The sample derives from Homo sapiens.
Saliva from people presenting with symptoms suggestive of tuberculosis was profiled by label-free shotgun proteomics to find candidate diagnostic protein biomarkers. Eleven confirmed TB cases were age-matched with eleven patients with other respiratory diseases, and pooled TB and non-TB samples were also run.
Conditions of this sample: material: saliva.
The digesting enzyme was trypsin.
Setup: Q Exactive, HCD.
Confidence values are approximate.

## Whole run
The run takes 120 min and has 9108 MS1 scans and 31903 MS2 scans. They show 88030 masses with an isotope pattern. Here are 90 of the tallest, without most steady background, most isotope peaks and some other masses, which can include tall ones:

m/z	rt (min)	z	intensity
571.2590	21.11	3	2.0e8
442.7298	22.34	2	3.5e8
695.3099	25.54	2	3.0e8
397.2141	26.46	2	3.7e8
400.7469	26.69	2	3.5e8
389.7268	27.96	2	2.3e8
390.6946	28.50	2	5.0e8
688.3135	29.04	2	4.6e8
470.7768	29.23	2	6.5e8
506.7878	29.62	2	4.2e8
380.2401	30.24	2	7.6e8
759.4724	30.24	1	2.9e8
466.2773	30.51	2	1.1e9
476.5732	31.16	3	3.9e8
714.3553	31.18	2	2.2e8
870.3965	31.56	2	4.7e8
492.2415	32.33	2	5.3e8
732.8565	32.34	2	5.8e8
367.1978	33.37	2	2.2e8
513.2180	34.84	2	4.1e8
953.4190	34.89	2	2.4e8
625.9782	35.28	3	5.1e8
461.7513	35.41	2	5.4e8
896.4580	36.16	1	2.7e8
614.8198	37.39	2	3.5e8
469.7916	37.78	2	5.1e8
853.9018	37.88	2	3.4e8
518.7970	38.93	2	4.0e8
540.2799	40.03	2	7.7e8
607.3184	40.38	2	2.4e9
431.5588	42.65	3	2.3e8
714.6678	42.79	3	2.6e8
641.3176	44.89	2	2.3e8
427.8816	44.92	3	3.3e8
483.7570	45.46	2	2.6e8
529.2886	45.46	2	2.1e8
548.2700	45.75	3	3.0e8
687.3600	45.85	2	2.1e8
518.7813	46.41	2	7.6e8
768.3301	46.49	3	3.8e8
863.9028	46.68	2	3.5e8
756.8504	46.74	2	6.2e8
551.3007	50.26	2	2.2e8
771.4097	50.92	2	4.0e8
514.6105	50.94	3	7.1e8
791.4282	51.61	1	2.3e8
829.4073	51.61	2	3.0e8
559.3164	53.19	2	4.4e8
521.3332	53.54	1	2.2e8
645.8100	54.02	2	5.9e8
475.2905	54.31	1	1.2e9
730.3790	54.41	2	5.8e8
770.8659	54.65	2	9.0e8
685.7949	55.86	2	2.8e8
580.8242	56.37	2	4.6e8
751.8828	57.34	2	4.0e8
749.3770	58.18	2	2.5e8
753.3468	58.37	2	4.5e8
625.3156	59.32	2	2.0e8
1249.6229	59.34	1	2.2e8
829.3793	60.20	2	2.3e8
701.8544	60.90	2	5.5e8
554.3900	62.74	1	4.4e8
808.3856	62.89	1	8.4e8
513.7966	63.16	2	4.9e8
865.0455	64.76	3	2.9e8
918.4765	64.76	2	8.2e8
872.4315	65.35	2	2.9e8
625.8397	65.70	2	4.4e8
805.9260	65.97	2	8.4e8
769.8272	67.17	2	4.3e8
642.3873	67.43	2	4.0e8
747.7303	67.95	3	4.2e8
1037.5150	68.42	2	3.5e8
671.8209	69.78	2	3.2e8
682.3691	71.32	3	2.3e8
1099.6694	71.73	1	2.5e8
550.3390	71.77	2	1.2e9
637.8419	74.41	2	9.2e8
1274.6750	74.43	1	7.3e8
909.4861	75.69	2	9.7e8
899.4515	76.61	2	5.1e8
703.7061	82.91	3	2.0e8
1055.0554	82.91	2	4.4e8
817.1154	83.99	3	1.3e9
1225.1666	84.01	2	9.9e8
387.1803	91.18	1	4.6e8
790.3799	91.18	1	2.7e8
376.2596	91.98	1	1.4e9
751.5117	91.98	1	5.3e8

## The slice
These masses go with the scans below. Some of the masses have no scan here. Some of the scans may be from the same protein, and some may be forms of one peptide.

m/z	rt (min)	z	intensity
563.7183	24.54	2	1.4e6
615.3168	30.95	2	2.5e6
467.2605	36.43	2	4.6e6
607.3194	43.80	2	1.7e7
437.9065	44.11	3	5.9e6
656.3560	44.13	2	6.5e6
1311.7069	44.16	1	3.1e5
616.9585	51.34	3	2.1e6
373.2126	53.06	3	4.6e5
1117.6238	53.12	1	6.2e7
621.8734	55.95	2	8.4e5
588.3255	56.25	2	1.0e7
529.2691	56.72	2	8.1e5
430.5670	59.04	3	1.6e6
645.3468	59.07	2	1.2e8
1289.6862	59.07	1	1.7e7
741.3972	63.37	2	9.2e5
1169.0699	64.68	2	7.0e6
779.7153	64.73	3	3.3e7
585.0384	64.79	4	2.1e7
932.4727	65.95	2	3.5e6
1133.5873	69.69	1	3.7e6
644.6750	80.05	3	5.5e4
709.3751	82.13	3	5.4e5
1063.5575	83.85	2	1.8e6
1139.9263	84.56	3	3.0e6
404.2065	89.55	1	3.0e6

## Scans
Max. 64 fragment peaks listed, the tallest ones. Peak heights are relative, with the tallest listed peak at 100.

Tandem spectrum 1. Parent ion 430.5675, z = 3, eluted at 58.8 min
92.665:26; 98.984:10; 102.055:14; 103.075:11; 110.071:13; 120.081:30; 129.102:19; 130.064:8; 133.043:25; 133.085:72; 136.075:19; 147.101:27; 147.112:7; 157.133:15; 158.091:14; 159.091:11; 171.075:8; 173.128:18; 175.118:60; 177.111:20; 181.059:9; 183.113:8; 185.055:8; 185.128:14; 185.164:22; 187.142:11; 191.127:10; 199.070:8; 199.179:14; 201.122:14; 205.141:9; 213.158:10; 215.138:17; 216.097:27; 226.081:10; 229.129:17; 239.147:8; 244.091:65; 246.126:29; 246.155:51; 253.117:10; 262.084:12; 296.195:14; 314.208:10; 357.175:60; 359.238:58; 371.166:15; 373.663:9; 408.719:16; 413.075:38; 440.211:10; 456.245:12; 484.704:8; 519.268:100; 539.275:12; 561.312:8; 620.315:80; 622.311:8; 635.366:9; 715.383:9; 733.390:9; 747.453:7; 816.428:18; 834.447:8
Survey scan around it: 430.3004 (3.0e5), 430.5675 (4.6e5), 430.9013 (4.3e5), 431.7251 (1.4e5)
Hits:
#1 NELVTLTC(+57.02)LAR (0.99)
Labelled peaks:
E immonium 102.055
C(cam) immonium 133.043
int(LA-CO) 157.133
y1-NH3+ 158.091
int(VT-CO) 173.128
y1+ 175.118
int(VT-H2O) 183.113
int(LA) 185.128
int(LV-CO) 185.164
int(TL-CO) 187.142
int(VT) 201.122
int(LV) 213.158
int(TL) 215.138
a2+ 216.097
b2-H2O+ 226.081
y2-NH3+ 229.129
b2+ 244.091
y2+ 246.155
int(TC(+57.02)) 262.084
int(LVT-H2O) 296.195
int(LVT) 314.208
b3+ 357.175
y3+ 359.238
y7-H2O++ 408.719
b4+ 456.245
y4+ 519.268
b5-H2O+ 539.275
y5+ 620.315
y6-H2O+ 715.383
y7-H2O+ 816.428
y7+ 834.447

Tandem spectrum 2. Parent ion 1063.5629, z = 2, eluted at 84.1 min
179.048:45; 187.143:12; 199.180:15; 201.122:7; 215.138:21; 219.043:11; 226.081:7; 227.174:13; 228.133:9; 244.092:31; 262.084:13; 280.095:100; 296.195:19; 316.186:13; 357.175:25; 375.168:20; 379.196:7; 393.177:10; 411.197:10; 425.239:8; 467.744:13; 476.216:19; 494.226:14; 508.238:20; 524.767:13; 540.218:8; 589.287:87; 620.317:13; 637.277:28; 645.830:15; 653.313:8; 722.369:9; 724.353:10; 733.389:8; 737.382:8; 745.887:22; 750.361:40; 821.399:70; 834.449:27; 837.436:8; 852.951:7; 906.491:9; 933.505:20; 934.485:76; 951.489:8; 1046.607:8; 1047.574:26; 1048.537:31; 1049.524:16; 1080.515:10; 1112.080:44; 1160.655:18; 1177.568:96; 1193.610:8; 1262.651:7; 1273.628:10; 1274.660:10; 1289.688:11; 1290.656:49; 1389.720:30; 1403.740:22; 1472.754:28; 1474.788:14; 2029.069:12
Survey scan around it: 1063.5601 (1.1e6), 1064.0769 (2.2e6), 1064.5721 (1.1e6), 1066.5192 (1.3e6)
Compared with scan 1, this peptide measures about 836.43 Da heavier. The peaks in common include scan 1's y5+ and y7+. Moved by the same mass: that scan's b2+ to 1080.515 (b10+ here), b3+ to 1193.610 (b11+ here).
Hits:
#1 PPSEELALNELVTLTC(+57.02)LAR (0.90)
Labelled peaks:
b4-H2O+ 393.177
y5+ 620.317
b6+ 653.313
b7+ 724.353
y6+ 733.389
y7+ 834.449
b8+ 837.436
y8+ 933.505
b9+ 951.489
y9+ 1046.607
b10+ 1080.515
b11+ 1193.610
b12-H2O+ 1274.660
y11+ 1289.688
y18+ 2029.069

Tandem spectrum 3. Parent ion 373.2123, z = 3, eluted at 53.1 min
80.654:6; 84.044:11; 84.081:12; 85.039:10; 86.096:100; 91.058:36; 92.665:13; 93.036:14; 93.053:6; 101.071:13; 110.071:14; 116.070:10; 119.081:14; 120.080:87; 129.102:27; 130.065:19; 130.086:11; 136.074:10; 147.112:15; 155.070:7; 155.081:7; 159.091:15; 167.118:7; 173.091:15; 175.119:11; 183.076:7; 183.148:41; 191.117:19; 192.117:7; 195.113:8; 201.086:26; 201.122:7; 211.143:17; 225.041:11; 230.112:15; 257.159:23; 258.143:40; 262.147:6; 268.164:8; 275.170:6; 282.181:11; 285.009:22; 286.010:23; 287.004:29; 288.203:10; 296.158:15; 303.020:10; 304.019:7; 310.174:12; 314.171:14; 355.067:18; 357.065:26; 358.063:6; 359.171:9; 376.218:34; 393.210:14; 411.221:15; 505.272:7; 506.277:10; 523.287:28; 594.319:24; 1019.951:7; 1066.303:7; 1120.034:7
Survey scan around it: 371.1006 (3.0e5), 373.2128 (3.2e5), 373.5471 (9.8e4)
Hits:
#1 EALPLAFTQK (0.99)
Labelled peaks:
E-H2O immonium 84.044
K-NH3 immonium 84.081
L/I immonium 86.096
Q immonium 101.071
F immonium 120.080
y1-H2O+ 129.102
y1-NH3+ 130.086
y1+ 147.112
a2+ 173.091
b2-H2O+ 183.076
int(LP-CO) 183.148
b2+ 201.086
int(LP) 211.143
int(TQ) 230.112
y2-H2O+ 257.159
y2-NH3+ 258.143
y4++ 262.147
y2+ 275.170
int(ALP) 282.181
b3-H2O+ 296.158
b3+ 314.171
y3+ 376.218
b4-H2O+ 393.210
b4+ 411.221
y4-H2O+ 505.272
y4+ 523.287
y5+ 594.319

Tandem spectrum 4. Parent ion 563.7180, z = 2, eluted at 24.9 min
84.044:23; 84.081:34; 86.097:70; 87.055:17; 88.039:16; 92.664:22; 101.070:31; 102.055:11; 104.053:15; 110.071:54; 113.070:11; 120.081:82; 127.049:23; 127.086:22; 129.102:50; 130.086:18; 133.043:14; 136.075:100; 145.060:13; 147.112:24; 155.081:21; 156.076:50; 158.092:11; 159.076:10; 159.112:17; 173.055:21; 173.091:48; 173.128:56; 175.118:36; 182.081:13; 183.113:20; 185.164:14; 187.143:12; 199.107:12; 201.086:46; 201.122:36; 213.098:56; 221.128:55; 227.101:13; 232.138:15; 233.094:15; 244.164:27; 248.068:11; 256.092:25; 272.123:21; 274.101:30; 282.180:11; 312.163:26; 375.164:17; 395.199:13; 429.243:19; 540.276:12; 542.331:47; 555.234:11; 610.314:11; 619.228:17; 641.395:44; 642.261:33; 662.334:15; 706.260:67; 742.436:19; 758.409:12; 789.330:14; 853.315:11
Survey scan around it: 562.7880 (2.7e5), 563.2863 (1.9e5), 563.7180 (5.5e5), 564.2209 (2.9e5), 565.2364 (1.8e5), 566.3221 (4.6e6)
Hits:
#1 GDTFSC(+57.02)M(+15.99)VGH (0.99)
Labelled peaks:
D immonium 88.039
M immonium 104.053
H immonium 110.071
F immonium 120.081
C(cam) immonium 133.043
a2+ 145.060
y1+ 156.076
b2+ 173.055
y2+ 213.098
b3-H2O+ 256.092
b3+ 274.101
y3+ 312.163
y4-CH4SO+ 395.199
y5-CH4SO+ 555.234
y5+ 619.228
y6-CH4SO+ 642.261
y6+ 706.260
y7-CH4SO+ 789.330

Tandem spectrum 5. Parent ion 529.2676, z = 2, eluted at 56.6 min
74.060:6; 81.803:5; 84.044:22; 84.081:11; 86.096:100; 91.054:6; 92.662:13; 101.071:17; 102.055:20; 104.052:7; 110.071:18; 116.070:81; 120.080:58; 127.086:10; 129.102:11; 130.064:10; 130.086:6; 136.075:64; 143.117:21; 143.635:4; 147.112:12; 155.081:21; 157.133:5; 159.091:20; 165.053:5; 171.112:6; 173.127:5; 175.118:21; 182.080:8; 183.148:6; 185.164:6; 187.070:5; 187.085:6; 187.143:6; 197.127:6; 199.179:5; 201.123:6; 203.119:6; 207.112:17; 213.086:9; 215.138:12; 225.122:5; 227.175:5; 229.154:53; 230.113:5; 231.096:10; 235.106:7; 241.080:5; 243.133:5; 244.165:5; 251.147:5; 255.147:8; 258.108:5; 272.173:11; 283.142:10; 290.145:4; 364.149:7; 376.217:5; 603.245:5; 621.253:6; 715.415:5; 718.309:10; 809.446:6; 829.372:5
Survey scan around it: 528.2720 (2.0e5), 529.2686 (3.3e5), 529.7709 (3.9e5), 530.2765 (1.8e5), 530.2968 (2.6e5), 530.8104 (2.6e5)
Hits: none found

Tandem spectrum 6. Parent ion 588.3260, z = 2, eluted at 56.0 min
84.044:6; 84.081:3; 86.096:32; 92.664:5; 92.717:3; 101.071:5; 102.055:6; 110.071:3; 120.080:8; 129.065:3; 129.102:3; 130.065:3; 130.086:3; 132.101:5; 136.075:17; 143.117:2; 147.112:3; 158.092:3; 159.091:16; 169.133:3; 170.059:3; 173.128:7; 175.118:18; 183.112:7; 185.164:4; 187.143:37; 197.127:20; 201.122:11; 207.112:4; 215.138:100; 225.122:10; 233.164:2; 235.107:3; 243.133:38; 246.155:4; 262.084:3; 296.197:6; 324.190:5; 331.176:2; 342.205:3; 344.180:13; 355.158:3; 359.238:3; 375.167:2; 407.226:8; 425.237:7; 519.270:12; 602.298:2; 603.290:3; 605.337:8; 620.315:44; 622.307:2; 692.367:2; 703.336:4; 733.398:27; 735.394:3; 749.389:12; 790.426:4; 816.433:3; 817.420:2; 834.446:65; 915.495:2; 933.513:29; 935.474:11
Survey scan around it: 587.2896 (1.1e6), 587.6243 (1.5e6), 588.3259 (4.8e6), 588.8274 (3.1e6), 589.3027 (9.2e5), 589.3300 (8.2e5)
Against scan 1, this peptide measures about 114.04 Da lighter. The peaks in common include that scan's y1+, y2+, y3+, y4+, y5+ and y7+. Shifted by that mass: that scan's b3+ to 243.133 (b2+ here).
Hits:
#1 ELVTLTC(+57.02)LAR (0.99)
Labelled peaks:
E-H2O immonium 84.044
L/I immonium 86.096
a1+ 102.055
y1-NH3+ 158.092
int(VT-CO) 173.128
y1+ 175.118
int(VT-H2O) 183.112
int(VT) 201.122
a2+ 215.138
b2-H2O+ 225.122
b2+ 243.133
y2+ 246.155
int(TC(+57.02)) 262.084
b3-H2O+ 324.190
y3+ 359.238
int(LTC(+57.02)) 375.167
b4-H2O+ 425.237
y4+ 519.270
y5-NH3+ 603.290
y5+ 620.315
y6+ 733.398
y7-H2O+ 816.433
y7+ 834.446
y8+ 933.513

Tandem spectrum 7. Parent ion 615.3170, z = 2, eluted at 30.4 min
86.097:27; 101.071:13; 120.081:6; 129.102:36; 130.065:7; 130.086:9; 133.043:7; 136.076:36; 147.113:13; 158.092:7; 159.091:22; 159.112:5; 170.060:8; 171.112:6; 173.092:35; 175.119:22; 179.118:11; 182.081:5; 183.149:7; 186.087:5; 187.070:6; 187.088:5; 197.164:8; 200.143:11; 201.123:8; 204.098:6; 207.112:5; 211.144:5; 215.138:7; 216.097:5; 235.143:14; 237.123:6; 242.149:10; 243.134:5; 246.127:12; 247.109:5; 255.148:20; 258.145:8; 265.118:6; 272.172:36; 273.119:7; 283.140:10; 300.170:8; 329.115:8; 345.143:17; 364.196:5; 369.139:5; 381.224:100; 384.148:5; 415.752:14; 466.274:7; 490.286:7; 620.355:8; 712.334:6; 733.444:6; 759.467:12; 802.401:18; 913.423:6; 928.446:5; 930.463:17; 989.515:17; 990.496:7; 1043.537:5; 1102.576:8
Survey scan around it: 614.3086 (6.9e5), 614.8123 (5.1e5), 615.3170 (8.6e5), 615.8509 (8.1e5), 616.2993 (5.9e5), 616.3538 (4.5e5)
Hits: unassigned

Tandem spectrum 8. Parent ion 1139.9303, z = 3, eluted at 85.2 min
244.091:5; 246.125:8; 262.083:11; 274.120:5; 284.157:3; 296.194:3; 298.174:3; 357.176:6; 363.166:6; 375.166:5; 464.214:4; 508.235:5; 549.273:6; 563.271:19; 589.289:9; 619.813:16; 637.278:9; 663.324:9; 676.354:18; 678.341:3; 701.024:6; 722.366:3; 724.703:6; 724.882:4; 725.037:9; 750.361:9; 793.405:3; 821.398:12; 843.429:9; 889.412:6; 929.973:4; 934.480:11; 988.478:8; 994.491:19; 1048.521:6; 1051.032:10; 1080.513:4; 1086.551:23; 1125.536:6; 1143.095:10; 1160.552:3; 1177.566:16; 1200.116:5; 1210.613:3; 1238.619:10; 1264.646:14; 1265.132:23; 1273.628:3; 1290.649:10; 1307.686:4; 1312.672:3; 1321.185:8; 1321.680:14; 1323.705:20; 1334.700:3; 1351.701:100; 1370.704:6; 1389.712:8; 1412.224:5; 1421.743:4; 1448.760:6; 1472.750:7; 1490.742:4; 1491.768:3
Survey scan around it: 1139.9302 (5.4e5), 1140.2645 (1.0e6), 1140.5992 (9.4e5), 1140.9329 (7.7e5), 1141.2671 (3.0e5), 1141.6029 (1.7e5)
Hits:
#1 SGNTFRPEVHLLPPPSEELALNELVTLTC(+57.02)LA (0.99)
Labelled peaks:
int(NE) 244.091
int(C(+57.02)L-CO) 246.125
int(TC(+57.02)) 262.083
int(C(+57.02)L) 274.120
int(LNE) 357.176
y3+ 363.166
int(LTC(+57.02)) 375.166
y4+ 464.214
int(PPPSE) 508.235
b10++ 563.271
b11++ 619.813
int(PPPSEE) 637.278
b6+ 663.324
b12++ 676.354
y6+ 678.341
b13++ 724.882
b8+ 889.412
b17++ 929.973
b9+ 988.478
b18++ 994.491
b19++ 1051.032
b20++ 1086.551
b10+ 1125.536
b21++ 1143.095
b22++ 1200.116
b11+ 1238.619
b23++ 1264.646
b24-NH3++ 1312.672
b24++ 1321.185
b24++ isotope 1321.680
a12+ 1323.705
b12+ 1351.701
b25++ 1370.704
b26-H2O++ 1412.224
b13+ 1448.760

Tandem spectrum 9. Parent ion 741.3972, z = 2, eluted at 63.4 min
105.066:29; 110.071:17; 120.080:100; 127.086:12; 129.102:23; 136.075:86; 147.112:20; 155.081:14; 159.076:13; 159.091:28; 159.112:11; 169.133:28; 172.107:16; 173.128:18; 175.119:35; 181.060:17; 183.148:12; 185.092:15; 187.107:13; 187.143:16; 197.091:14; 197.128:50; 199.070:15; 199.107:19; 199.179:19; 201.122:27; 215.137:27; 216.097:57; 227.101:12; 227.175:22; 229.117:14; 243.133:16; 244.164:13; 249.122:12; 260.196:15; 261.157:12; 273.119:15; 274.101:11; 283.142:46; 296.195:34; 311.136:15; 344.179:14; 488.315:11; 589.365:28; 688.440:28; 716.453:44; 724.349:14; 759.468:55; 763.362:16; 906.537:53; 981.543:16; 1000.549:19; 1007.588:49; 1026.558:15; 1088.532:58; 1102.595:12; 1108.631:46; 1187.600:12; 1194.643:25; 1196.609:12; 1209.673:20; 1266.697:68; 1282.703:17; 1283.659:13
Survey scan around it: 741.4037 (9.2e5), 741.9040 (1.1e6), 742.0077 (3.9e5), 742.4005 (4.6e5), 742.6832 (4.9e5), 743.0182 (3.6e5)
Hits:
#1 SQGTTTFAVTSILR (0.99)
Labelled peaks:
F immonium 120.080
y1+ 175.119
b2-NH3+ 199.070
b2+ 216.097
b3+ 273.119
y4+ 488.315
y5+ 589.365
y6+ 688.440
y7+ 759.468
y8+ 906.537
y9+ 1007.588
y10+ 1108.631
y11+ 1209.673
y12+ 1266.697

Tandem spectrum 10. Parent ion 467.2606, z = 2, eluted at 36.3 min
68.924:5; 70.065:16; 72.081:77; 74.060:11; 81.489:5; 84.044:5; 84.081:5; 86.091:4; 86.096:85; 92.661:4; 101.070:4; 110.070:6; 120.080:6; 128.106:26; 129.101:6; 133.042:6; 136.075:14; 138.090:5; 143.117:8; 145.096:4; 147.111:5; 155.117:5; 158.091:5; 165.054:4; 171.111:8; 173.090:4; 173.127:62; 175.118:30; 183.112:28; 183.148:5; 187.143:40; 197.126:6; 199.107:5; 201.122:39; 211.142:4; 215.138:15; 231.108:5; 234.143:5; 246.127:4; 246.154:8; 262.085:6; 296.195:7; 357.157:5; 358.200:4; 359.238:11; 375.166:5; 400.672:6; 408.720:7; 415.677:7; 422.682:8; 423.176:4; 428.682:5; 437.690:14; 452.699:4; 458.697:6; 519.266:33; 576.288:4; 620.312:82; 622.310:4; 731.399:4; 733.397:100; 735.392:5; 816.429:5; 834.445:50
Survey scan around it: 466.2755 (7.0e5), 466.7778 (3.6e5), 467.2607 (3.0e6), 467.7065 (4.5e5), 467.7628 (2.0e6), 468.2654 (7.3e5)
Compared with scan 6, this peptide measures about 242.13 Da lighter. The peaks in common include scan 6's y1+, y2+, y3+, y4+, y5+, y6+ and y7+.
Hits:
#1 VTLTC(+57.02)LAR (0.99)
Labelled peaks:
V immonium 72.081
T immonium 74.060
L/I immonium 86.096
C(cam) immonium 133.042
y1-NH3+ 158.091
a2+ 173.127
y1+ 175.118
b2-H2O+ 183.112
int(TL-CO) 187.143
int(TL-H2O) 197.126
b2+ 201.122
int(TL) 215.138
y2+ 246.154
int(TC(+57.02)) 262.085
b3-H2O+ 296.195
int(LTC(+57.02)-H2O) 357.157
y6-H2O++ 358.200
y3+ 359.238
int(LTC(+57.02)) 375.166
y7-H2O++ 408.720
y4+ 519.266
y5+ 620.312
y6+ 733.397
y7-H2O+ 816.429
y7+ 834.445

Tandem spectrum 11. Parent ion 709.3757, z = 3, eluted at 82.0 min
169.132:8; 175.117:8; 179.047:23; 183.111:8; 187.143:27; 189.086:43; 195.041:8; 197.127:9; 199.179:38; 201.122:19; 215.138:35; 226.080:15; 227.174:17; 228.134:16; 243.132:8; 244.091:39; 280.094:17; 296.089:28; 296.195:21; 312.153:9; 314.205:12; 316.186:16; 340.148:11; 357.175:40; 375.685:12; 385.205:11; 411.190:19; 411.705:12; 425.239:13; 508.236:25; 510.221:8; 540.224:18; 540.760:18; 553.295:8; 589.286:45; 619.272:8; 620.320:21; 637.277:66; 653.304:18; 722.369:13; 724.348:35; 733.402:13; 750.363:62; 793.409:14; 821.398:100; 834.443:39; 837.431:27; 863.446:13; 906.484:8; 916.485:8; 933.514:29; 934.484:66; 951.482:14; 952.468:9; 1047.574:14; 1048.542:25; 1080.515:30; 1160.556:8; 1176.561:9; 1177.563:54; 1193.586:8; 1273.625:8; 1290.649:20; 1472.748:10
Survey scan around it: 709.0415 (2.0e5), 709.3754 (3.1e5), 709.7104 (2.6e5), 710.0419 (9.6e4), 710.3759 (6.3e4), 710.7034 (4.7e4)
Same neutral mass as scan 2, at another charge, but 2 min earlier. Shared peaks include that scan's b8+, b9+, b10+, b11+, y5+, y6+, y7+ and y8+.
Hits:
#1 PPSEELALNELVTLTC(+57.02)LAR (0.99)
Labelled peaks:
y1+ 175.117
int(LVT-H2O) 296.195
int(LVT) 314.205
int(TLT) 316.186
int(LNE) 357.175
b4+ 411.190
b5+ 540.224
y5+ 620.320
b6+ 653.304
b7+ 724.348
y6+ 733.402
y7+ 834.443
b8+ 837.431
y8-NH3+ 916.485
y8+ 933.514
b9+ 951.482
b10+ 1080.515
b11-NH3+ 1176.561
b11+ 1193.586

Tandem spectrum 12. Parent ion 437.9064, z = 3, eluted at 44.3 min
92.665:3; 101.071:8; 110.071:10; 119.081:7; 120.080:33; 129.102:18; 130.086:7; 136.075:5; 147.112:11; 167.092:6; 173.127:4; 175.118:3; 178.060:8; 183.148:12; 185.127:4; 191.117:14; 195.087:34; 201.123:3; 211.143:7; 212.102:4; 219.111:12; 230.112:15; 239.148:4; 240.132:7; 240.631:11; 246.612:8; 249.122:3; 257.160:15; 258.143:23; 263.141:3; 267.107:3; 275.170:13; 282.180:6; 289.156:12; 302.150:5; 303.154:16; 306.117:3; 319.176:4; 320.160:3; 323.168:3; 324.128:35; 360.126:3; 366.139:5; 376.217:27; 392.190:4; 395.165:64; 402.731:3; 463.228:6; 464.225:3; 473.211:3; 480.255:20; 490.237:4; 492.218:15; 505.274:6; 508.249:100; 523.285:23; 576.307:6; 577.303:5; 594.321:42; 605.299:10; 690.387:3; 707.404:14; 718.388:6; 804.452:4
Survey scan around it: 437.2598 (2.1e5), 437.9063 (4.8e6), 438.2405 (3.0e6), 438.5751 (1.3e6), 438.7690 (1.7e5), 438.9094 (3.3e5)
Relative to scan 3, this peptide measures about 194.08 Da heavier. Recurring here: that scan's y1+, y2+, y3+, y4+ and y5+. Moved by the same mass: scan 3's b2+ to 395.165 (b4+ here), b3+ to 508.249 (b5+ here), b4+ to 605.299 (b6+ here).
Hits:
#1 GHEALPLAFTQK (0.99)
Labelled peaks:
Q immonium 101.071
H immonium 110.071
F immonium 120.080
y1-H2O+ 129.102
y1-NH3+ 130.086
y1+ 147.112
a2+ 167.092
int(LP-CO) 183.148
int(AL) 185.127
int(AF-CO) 191.117
b2+ 195.087
int(LP) 211.143
int(TQ-H2O) 212.102
int(AF) 219.111
int(TQ) 230.112
int(FT) 249.122
y2-H2O+ 257.160
y2-NH3+ 258.143
int(HE) 267.107
y2+ 275.170
int(ALP) 282.180
int(AFT-H2O) 302.150
b6++ 303.154
b3-H2O+ 306.117
int(AFT) 320.160
b3+ 324.128
y3+ 376.217
b4+ 395.165
y7++ 402.731
a5+ 480.255
b5-H2O+ 490.237
y4-H2O+ 505.274
b5+ 508.249
y4+ 523.285
y5-H2O+ 576.307
a6+ 577.303
y5+ 594.321
b6+ 605.299
a7+ 690.387
y6+ 707.404
b7+ 718.388
y7+ 804.452

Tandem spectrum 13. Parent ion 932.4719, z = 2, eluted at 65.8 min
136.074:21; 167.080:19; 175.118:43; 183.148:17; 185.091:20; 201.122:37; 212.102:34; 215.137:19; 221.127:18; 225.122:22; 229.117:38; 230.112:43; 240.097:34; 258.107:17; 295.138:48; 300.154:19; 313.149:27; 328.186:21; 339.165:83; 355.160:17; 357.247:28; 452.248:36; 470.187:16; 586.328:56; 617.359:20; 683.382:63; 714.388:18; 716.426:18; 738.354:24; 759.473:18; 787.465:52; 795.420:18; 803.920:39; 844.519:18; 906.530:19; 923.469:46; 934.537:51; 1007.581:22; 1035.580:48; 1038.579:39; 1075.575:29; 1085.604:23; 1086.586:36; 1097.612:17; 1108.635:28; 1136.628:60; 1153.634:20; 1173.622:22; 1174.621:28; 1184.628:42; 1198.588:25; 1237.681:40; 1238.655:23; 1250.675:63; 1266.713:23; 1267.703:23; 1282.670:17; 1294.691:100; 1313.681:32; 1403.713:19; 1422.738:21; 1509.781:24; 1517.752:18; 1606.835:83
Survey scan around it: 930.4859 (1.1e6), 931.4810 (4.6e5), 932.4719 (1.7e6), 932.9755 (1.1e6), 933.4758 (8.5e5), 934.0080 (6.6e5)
Hits:
#1 QEPSQGTTTFAVTS(+27.99)ILR (0.55)
#2 QEPSQGTTTFAVT(+27.99)SILR (0.30)
The fragments leave the site open.
Labelled peaks (first sequence):
y1+ 175.118
a2+ 230.112
b2-H2O+ 240.097
b2+ 258.107
int(PSQ-H2O) 295.138
int(PSQ) 313.149
b3+ 355.160
y5+ 617.359
y6+ 716.426
y7+ 787.465
y15++ 803.920
precursor-H2O++ 923.469
y8+ 934.537
y9+ 1035.580
y10+ 1136.628
y11+ 1237.681
y12+ 1294.691
y13+ 1422.738
y14+ 1509.781
y15+ 1606.835

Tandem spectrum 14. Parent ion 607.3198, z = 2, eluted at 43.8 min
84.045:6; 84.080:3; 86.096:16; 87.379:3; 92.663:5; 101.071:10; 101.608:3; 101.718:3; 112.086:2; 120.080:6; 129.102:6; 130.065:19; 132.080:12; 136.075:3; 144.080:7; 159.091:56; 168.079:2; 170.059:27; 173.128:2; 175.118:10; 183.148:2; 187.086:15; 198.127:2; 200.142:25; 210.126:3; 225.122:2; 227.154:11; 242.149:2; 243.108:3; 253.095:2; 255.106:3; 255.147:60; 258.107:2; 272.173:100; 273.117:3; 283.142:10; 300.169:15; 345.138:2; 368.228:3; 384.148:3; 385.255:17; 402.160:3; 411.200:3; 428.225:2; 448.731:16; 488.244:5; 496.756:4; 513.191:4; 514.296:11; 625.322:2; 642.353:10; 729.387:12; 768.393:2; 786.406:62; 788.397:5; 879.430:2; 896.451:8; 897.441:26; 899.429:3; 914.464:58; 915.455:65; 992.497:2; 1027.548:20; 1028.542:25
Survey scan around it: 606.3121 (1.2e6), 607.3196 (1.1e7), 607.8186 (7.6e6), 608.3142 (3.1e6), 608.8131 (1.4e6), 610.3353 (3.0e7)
Hits:
#1 WLQGSQELPR (0.99)
Labelled peaks:
E-H2O immonium 84.045
L/I immonium 86.096
Q immonium 101.071
R-NH3 immonium 112.086
W immonium 159.091
y1+ 175.118
int(LQ) 242.149
int(QGS-H2O) 255.106
y2-NH3+ 255.147
int(QE) 258.107
y2+ 272.173
int(QGS) 273.117
b2+ 300.169
int(SQE) 345.138
y3-NH3+ 368.228
y3+ 385.255
int(GSQE) 402.160
b3-NH3+ 411.200
b3+ 428.225
y8-H2O++ 448.731
y4+ 514.296
y5-NH3+ 625.322
y5+ 642.353
y6+ 729.387
y7-H2O+ 768.393
y7+ 786.406
y8-H2O+ 896.451
y8-NH3+ 897.441
y8+ 914.464
y9+ 1027.548
y9+ isotope 1028.542

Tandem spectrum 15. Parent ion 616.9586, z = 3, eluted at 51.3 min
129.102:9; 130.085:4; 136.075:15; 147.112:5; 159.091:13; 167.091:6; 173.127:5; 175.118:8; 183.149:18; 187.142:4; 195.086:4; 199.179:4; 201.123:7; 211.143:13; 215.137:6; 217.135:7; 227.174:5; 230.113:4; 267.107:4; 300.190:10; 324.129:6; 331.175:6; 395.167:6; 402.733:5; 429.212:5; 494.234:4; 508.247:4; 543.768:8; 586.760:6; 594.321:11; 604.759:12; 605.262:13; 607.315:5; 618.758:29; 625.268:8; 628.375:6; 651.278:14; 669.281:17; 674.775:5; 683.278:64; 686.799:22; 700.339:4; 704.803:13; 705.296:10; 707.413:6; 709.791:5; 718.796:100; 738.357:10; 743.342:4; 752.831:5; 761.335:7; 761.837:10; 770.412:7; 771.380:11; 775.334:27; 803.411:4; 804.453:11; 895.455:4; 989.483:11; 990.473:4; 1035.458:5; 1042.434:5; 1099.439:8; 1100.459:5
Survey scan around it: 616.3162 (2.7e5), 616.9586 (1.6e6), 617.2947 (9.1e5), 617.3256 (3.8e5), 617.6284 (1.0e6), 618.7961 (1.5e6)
Hits:
#1 KGDTFSC(+57.02)M(+15.99)VGHEALPLA (0.80)
Labelled peaks:
y3+ 300.190
int(GHE) 324.129
int(GHEA) 395.167
b11++ 618.758
b12-NH3++ 674.775
b12++ 683.278
b13-H2O++ 709.791
b13++ 718.796
b14++ 775.334
b9+ 1042.434
b10+ 1099.439

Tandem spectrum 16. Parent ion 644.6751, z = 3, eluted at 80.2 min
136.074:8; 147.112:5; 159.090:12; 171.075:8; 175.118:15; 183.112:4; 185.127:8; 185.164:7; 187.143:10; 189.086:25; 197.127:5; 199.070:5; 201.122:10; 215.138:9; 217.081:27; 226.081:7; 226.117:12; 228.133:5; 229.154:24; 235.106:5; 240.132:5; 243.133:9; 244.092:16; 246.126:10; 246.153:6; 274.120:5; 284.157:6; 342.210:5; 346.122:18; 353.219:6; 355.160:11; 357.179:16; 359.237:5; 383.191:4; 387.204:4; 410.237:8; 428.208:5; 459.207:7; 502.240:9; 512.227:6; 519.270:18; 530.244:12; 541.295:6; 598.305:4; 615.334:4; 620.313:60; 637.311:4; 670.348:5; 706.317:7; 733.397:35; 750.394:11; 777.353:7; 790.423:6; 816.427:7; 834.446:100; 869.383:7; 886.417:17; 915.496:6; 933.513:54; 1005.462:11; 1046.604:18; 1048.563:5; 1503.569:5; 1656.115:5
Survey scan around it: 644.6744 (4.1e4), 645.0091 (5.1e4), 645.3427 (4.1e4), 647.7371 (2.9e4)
Compared with scan 11, this peptide measures about 194.10 Da lighter. Shared peaks include that scan's y1+, y5+, y6+, y7+ and y8+. Shifted by that mass: that scan's b4+ to 217.081 (b2+ here), b5+ to 346.122 (b3+ here), b6+ to 459.207 (b4+ here), b7+ to 530.244 (b5+ here), b10+ to 886.417 (b8+ here).
Hits:
#1 SEELALNELVTLTC(+57.02)LAR (0.99)
Labelled peaks:
y1+ 175.118
int(VT-H2O) 183.112
int(LA) 185.127
int(TL-CO) 187.143
a2+ 189.086
int(TL-H2O) 197.127
b2-H2O+ 199.070
int(VT) 201.122
int(TL) 215.138
b2+ 217.081
int(NE-H2O) 226.081
int(LN) 228.133
int(EL) 243.133
int(NE) 244.092
int(C(+57.02)L-CO) 246.126
y2+ 246.153
int(C(+57.02)L) 274.120
y3-NH3+ 342.210
b3+ 346.122
y3+ 359.237
int(ALNE) 428.208
b4+ 459.207
y4-NH3+ 502.240
b5-H2O+ 512.227
y4+ 519.270
b5+ 530.244
y5+ 620.313
y6+ 733.397
y7-H2O+ 816.427
y7+ 834.446
b8-NH3+ 869.383
b8+ 886.417
y8-H2O+ 915.496
y8+ 933.513
y9+ 1046.604

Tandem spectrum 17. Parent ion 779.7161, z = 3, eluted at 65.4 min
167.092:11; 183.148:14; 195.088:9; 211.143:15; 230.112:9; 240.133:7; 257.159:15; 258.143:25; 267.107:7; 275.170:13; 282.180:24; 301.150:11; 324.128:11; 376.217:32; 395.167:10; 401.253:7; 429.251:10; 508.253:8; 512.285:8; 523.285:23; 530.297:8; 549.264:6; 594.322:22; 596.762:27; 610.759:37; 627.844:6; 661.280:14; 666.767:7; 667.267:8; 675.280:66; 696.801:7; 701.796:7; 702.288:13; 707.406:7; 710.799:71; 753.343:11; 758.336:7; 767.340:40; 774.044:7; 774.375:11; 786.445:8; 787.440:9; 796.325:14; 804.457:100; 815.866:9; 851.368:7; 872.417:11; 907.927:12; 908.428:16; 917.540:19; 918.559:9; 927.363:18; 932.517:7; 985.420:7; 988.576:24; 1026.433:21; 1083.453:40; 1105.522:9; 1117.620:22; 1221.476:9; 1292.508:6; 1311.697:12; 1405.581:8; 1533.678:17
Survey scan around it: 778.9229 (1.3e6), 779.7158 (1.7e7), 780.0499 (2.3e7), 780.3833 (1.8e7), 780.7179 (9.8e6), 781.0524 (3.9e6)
Relative to scan 12, the neutral mass is about 1025.43 Da heavier. Shared peaks include that scan's y2+, y3+, y4+, y5+, y6+ and y7+. Shifted by that mass, divided by the ion's charge: scan 12's b5+ to 1533.678 (b14+ here), b6++ to 815.866 (b15++ here).
Hits:
#1 KGDTFSC(+57.02)MVGHEALPLAFTQK (0.99)
Labelled peaks:
int(GH-CO) 167.092
int(LP-CO) 183.148
int(GH) 195.088
int(LP) 211.143
int(TQ) 230.112
y2-H2O+ 257.159
y2-NH3+ 258.143
int(HE) 267.107
y2+ 275.170
int(ALP) 282.180
b3+ 301.150
int(GHE) 324.128
y3+ 376.217
int(GHEA) 395.167
y4+ 523.285
int(PLAFT) 530.297
b5+ 549.264
y5+ 594.322
b11++ 610.759
y11++ 627.844
b12-NH3++ 666.767
b12-NH3++ isotope 667.267
b12++ 675.280
b13-H2O++ 701.796
b13-NH3++ 702.288
y6+ 707.406
b13++ 710.799
b14-H2O++ 758.336
b14++ 767.340
precursor-NH3+++ 774.044
precursor-NH3+++ isotope 774.375
y7-H2O+ 786.445
b7+ 796.325
y7+ 804.457
b15++ 815.866
b16++ 872.417
b17++ 907.927
b17++ isotope 908.428
y8+ 917.540
b8+ 927.363
y9+ 988.576
b9+ 1026.433
b10+ 1083.453
y10+ 1117.620
y12+ 1311.697
b14+ 1533.678

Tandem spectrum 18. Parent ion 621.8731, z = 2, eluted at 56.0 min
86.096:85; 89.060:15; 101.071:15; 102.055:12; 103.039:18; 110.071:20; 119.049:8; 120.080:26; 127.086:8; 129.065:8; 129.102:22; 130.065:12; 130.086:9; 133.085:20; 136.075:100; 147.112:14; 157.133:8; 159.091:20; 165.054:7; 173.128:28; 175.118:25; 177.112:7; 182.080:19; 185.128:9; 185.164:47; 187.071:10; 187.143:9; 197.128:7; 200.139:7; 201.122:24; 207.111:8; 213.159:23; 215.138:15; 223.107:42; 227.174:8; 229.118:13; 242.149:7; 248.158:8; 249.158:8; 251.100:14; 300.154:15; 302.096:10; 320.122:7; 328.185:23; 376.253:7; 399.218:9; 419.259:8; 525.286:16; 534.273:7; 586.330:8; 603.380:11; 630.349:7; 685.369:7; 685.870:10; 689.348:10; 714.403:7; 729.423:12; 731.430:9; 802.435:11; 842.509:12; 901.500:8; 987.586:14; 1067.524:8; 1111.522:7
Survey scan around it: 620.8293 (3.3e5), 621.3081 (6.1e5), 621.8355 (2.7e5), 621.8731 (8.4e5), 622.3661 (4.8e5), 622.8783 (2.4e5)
Hits:
#1 VLDALQAIK(+43.01)TK (0.75)
Labelled peaks:
L/I immonium 86.096
Q immonium 101.071
y1-H2O+ 129.102
y1-NH3+ 130.086
y1+ 147.112
a2+ 185.164
b2+ 213.159
y2+ 248.158
int(LDA) 300.154
b3+ 328.185
b4+ 399.218
y3+ 419.259
y5+ 603.380
y6+ 731.430

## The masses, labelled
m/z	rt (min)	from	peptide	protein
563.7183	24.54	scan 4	GDTFSC(+57.02)M(+15.99)VGH	IGHA1
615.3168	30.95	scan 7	unlabelled	-
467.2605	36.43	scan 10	VTLTC(+57.02)LAR	IGHA1 (or a close relative)
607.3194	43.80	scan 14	WLQGSQELPR	IGHA1 (or a close relative)
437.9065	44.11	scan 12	GHEALPLAFTQK	IGHA1 (or a close relative)
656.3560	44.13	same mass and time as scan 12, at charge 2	GHEALPLAFTQK	IGHA1 (or a close relative)
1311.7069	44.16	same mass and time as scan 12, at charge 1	GHEALPLAFTQK	IGHA1 (or a close relative)
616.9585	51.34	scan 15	KGDTFSC(+57.02)M(+15.99)VGHEALPLA (uncertain)	IGHA1, if the peptide is right
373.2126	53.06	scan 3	EALPLAFTQK	IGHA1 (or a close relative)
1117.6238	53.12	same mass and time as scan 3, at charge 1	EALPLAFTQK	IGHA1 (or a close relative)
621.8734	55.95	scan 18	VLDALQAIK(+43.01)TK (uncertain)	CA1, if the peptide is right
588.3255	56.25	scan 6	ELVTLTC(+57.02)LAR	IGHA1 (or a close relative)
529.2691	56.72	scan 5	unlabelled	-
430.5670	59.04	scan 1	NELVTLTC(+57.02)LAR	IGHA1 (or a close relative)
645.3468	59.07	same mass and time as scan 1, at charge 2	NELVTLTC(+57.02)LAR	IGHA1 (or a close relative)
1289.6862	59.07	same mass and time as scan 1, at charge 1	NELVTLTC(+57.02)LAR	IGHA1 (or a close relative)
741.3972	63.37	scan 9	SQGTTTFAVTSILR	IGHA1
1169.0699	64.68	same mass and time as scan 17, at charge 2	KGDTFSC(+57.02)MVGHEALPLAFTQK	IGHA1
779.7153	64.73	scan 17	KGDTFSC(+57.02)MVGHEALPLAFTQK	IGHA1
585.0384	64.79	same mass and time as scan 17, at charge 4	KGDTFSC(+57.02)MVGHEALPLAFTQK	IGHA1
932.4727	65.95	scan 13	QEPSQGTTTFAVTS(+27.99)ILR (site uncertain)	IGHA1
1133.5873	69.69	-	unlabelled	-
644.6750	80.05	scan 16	SEELALNELVTLTC(+57.02)LAR	IGHA1 (or a close relative)
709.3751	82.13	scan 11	PPSEELALNELVTLTC(+57.02)LAR	IGHA1 (or a close relative)
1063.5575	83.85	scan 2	PPSEELALNELVTLTC(+57.02)LAR	IGHA1 (or a close relative)
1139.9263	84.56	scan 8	SGNTFRPEVHLLPPPSEELALNELVTLTC(+57.02)LA	IGHA1 (or a close relative)
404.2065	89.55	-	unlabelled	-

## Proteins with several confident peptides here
- Scans 1, 2, 3, 4, 6, 8, 9, 10, 11, 12, 13, 14, 16 and 17: 13 peptides of Immunoglobulin heavy constant alpha 1 (IGHA1, P01876). These scans cover residues 222-253, 264-273, 283-299 and 307-327 of its 398 residues. 9 of the peptides could also come from a close relative. Scan 15 may belong here too.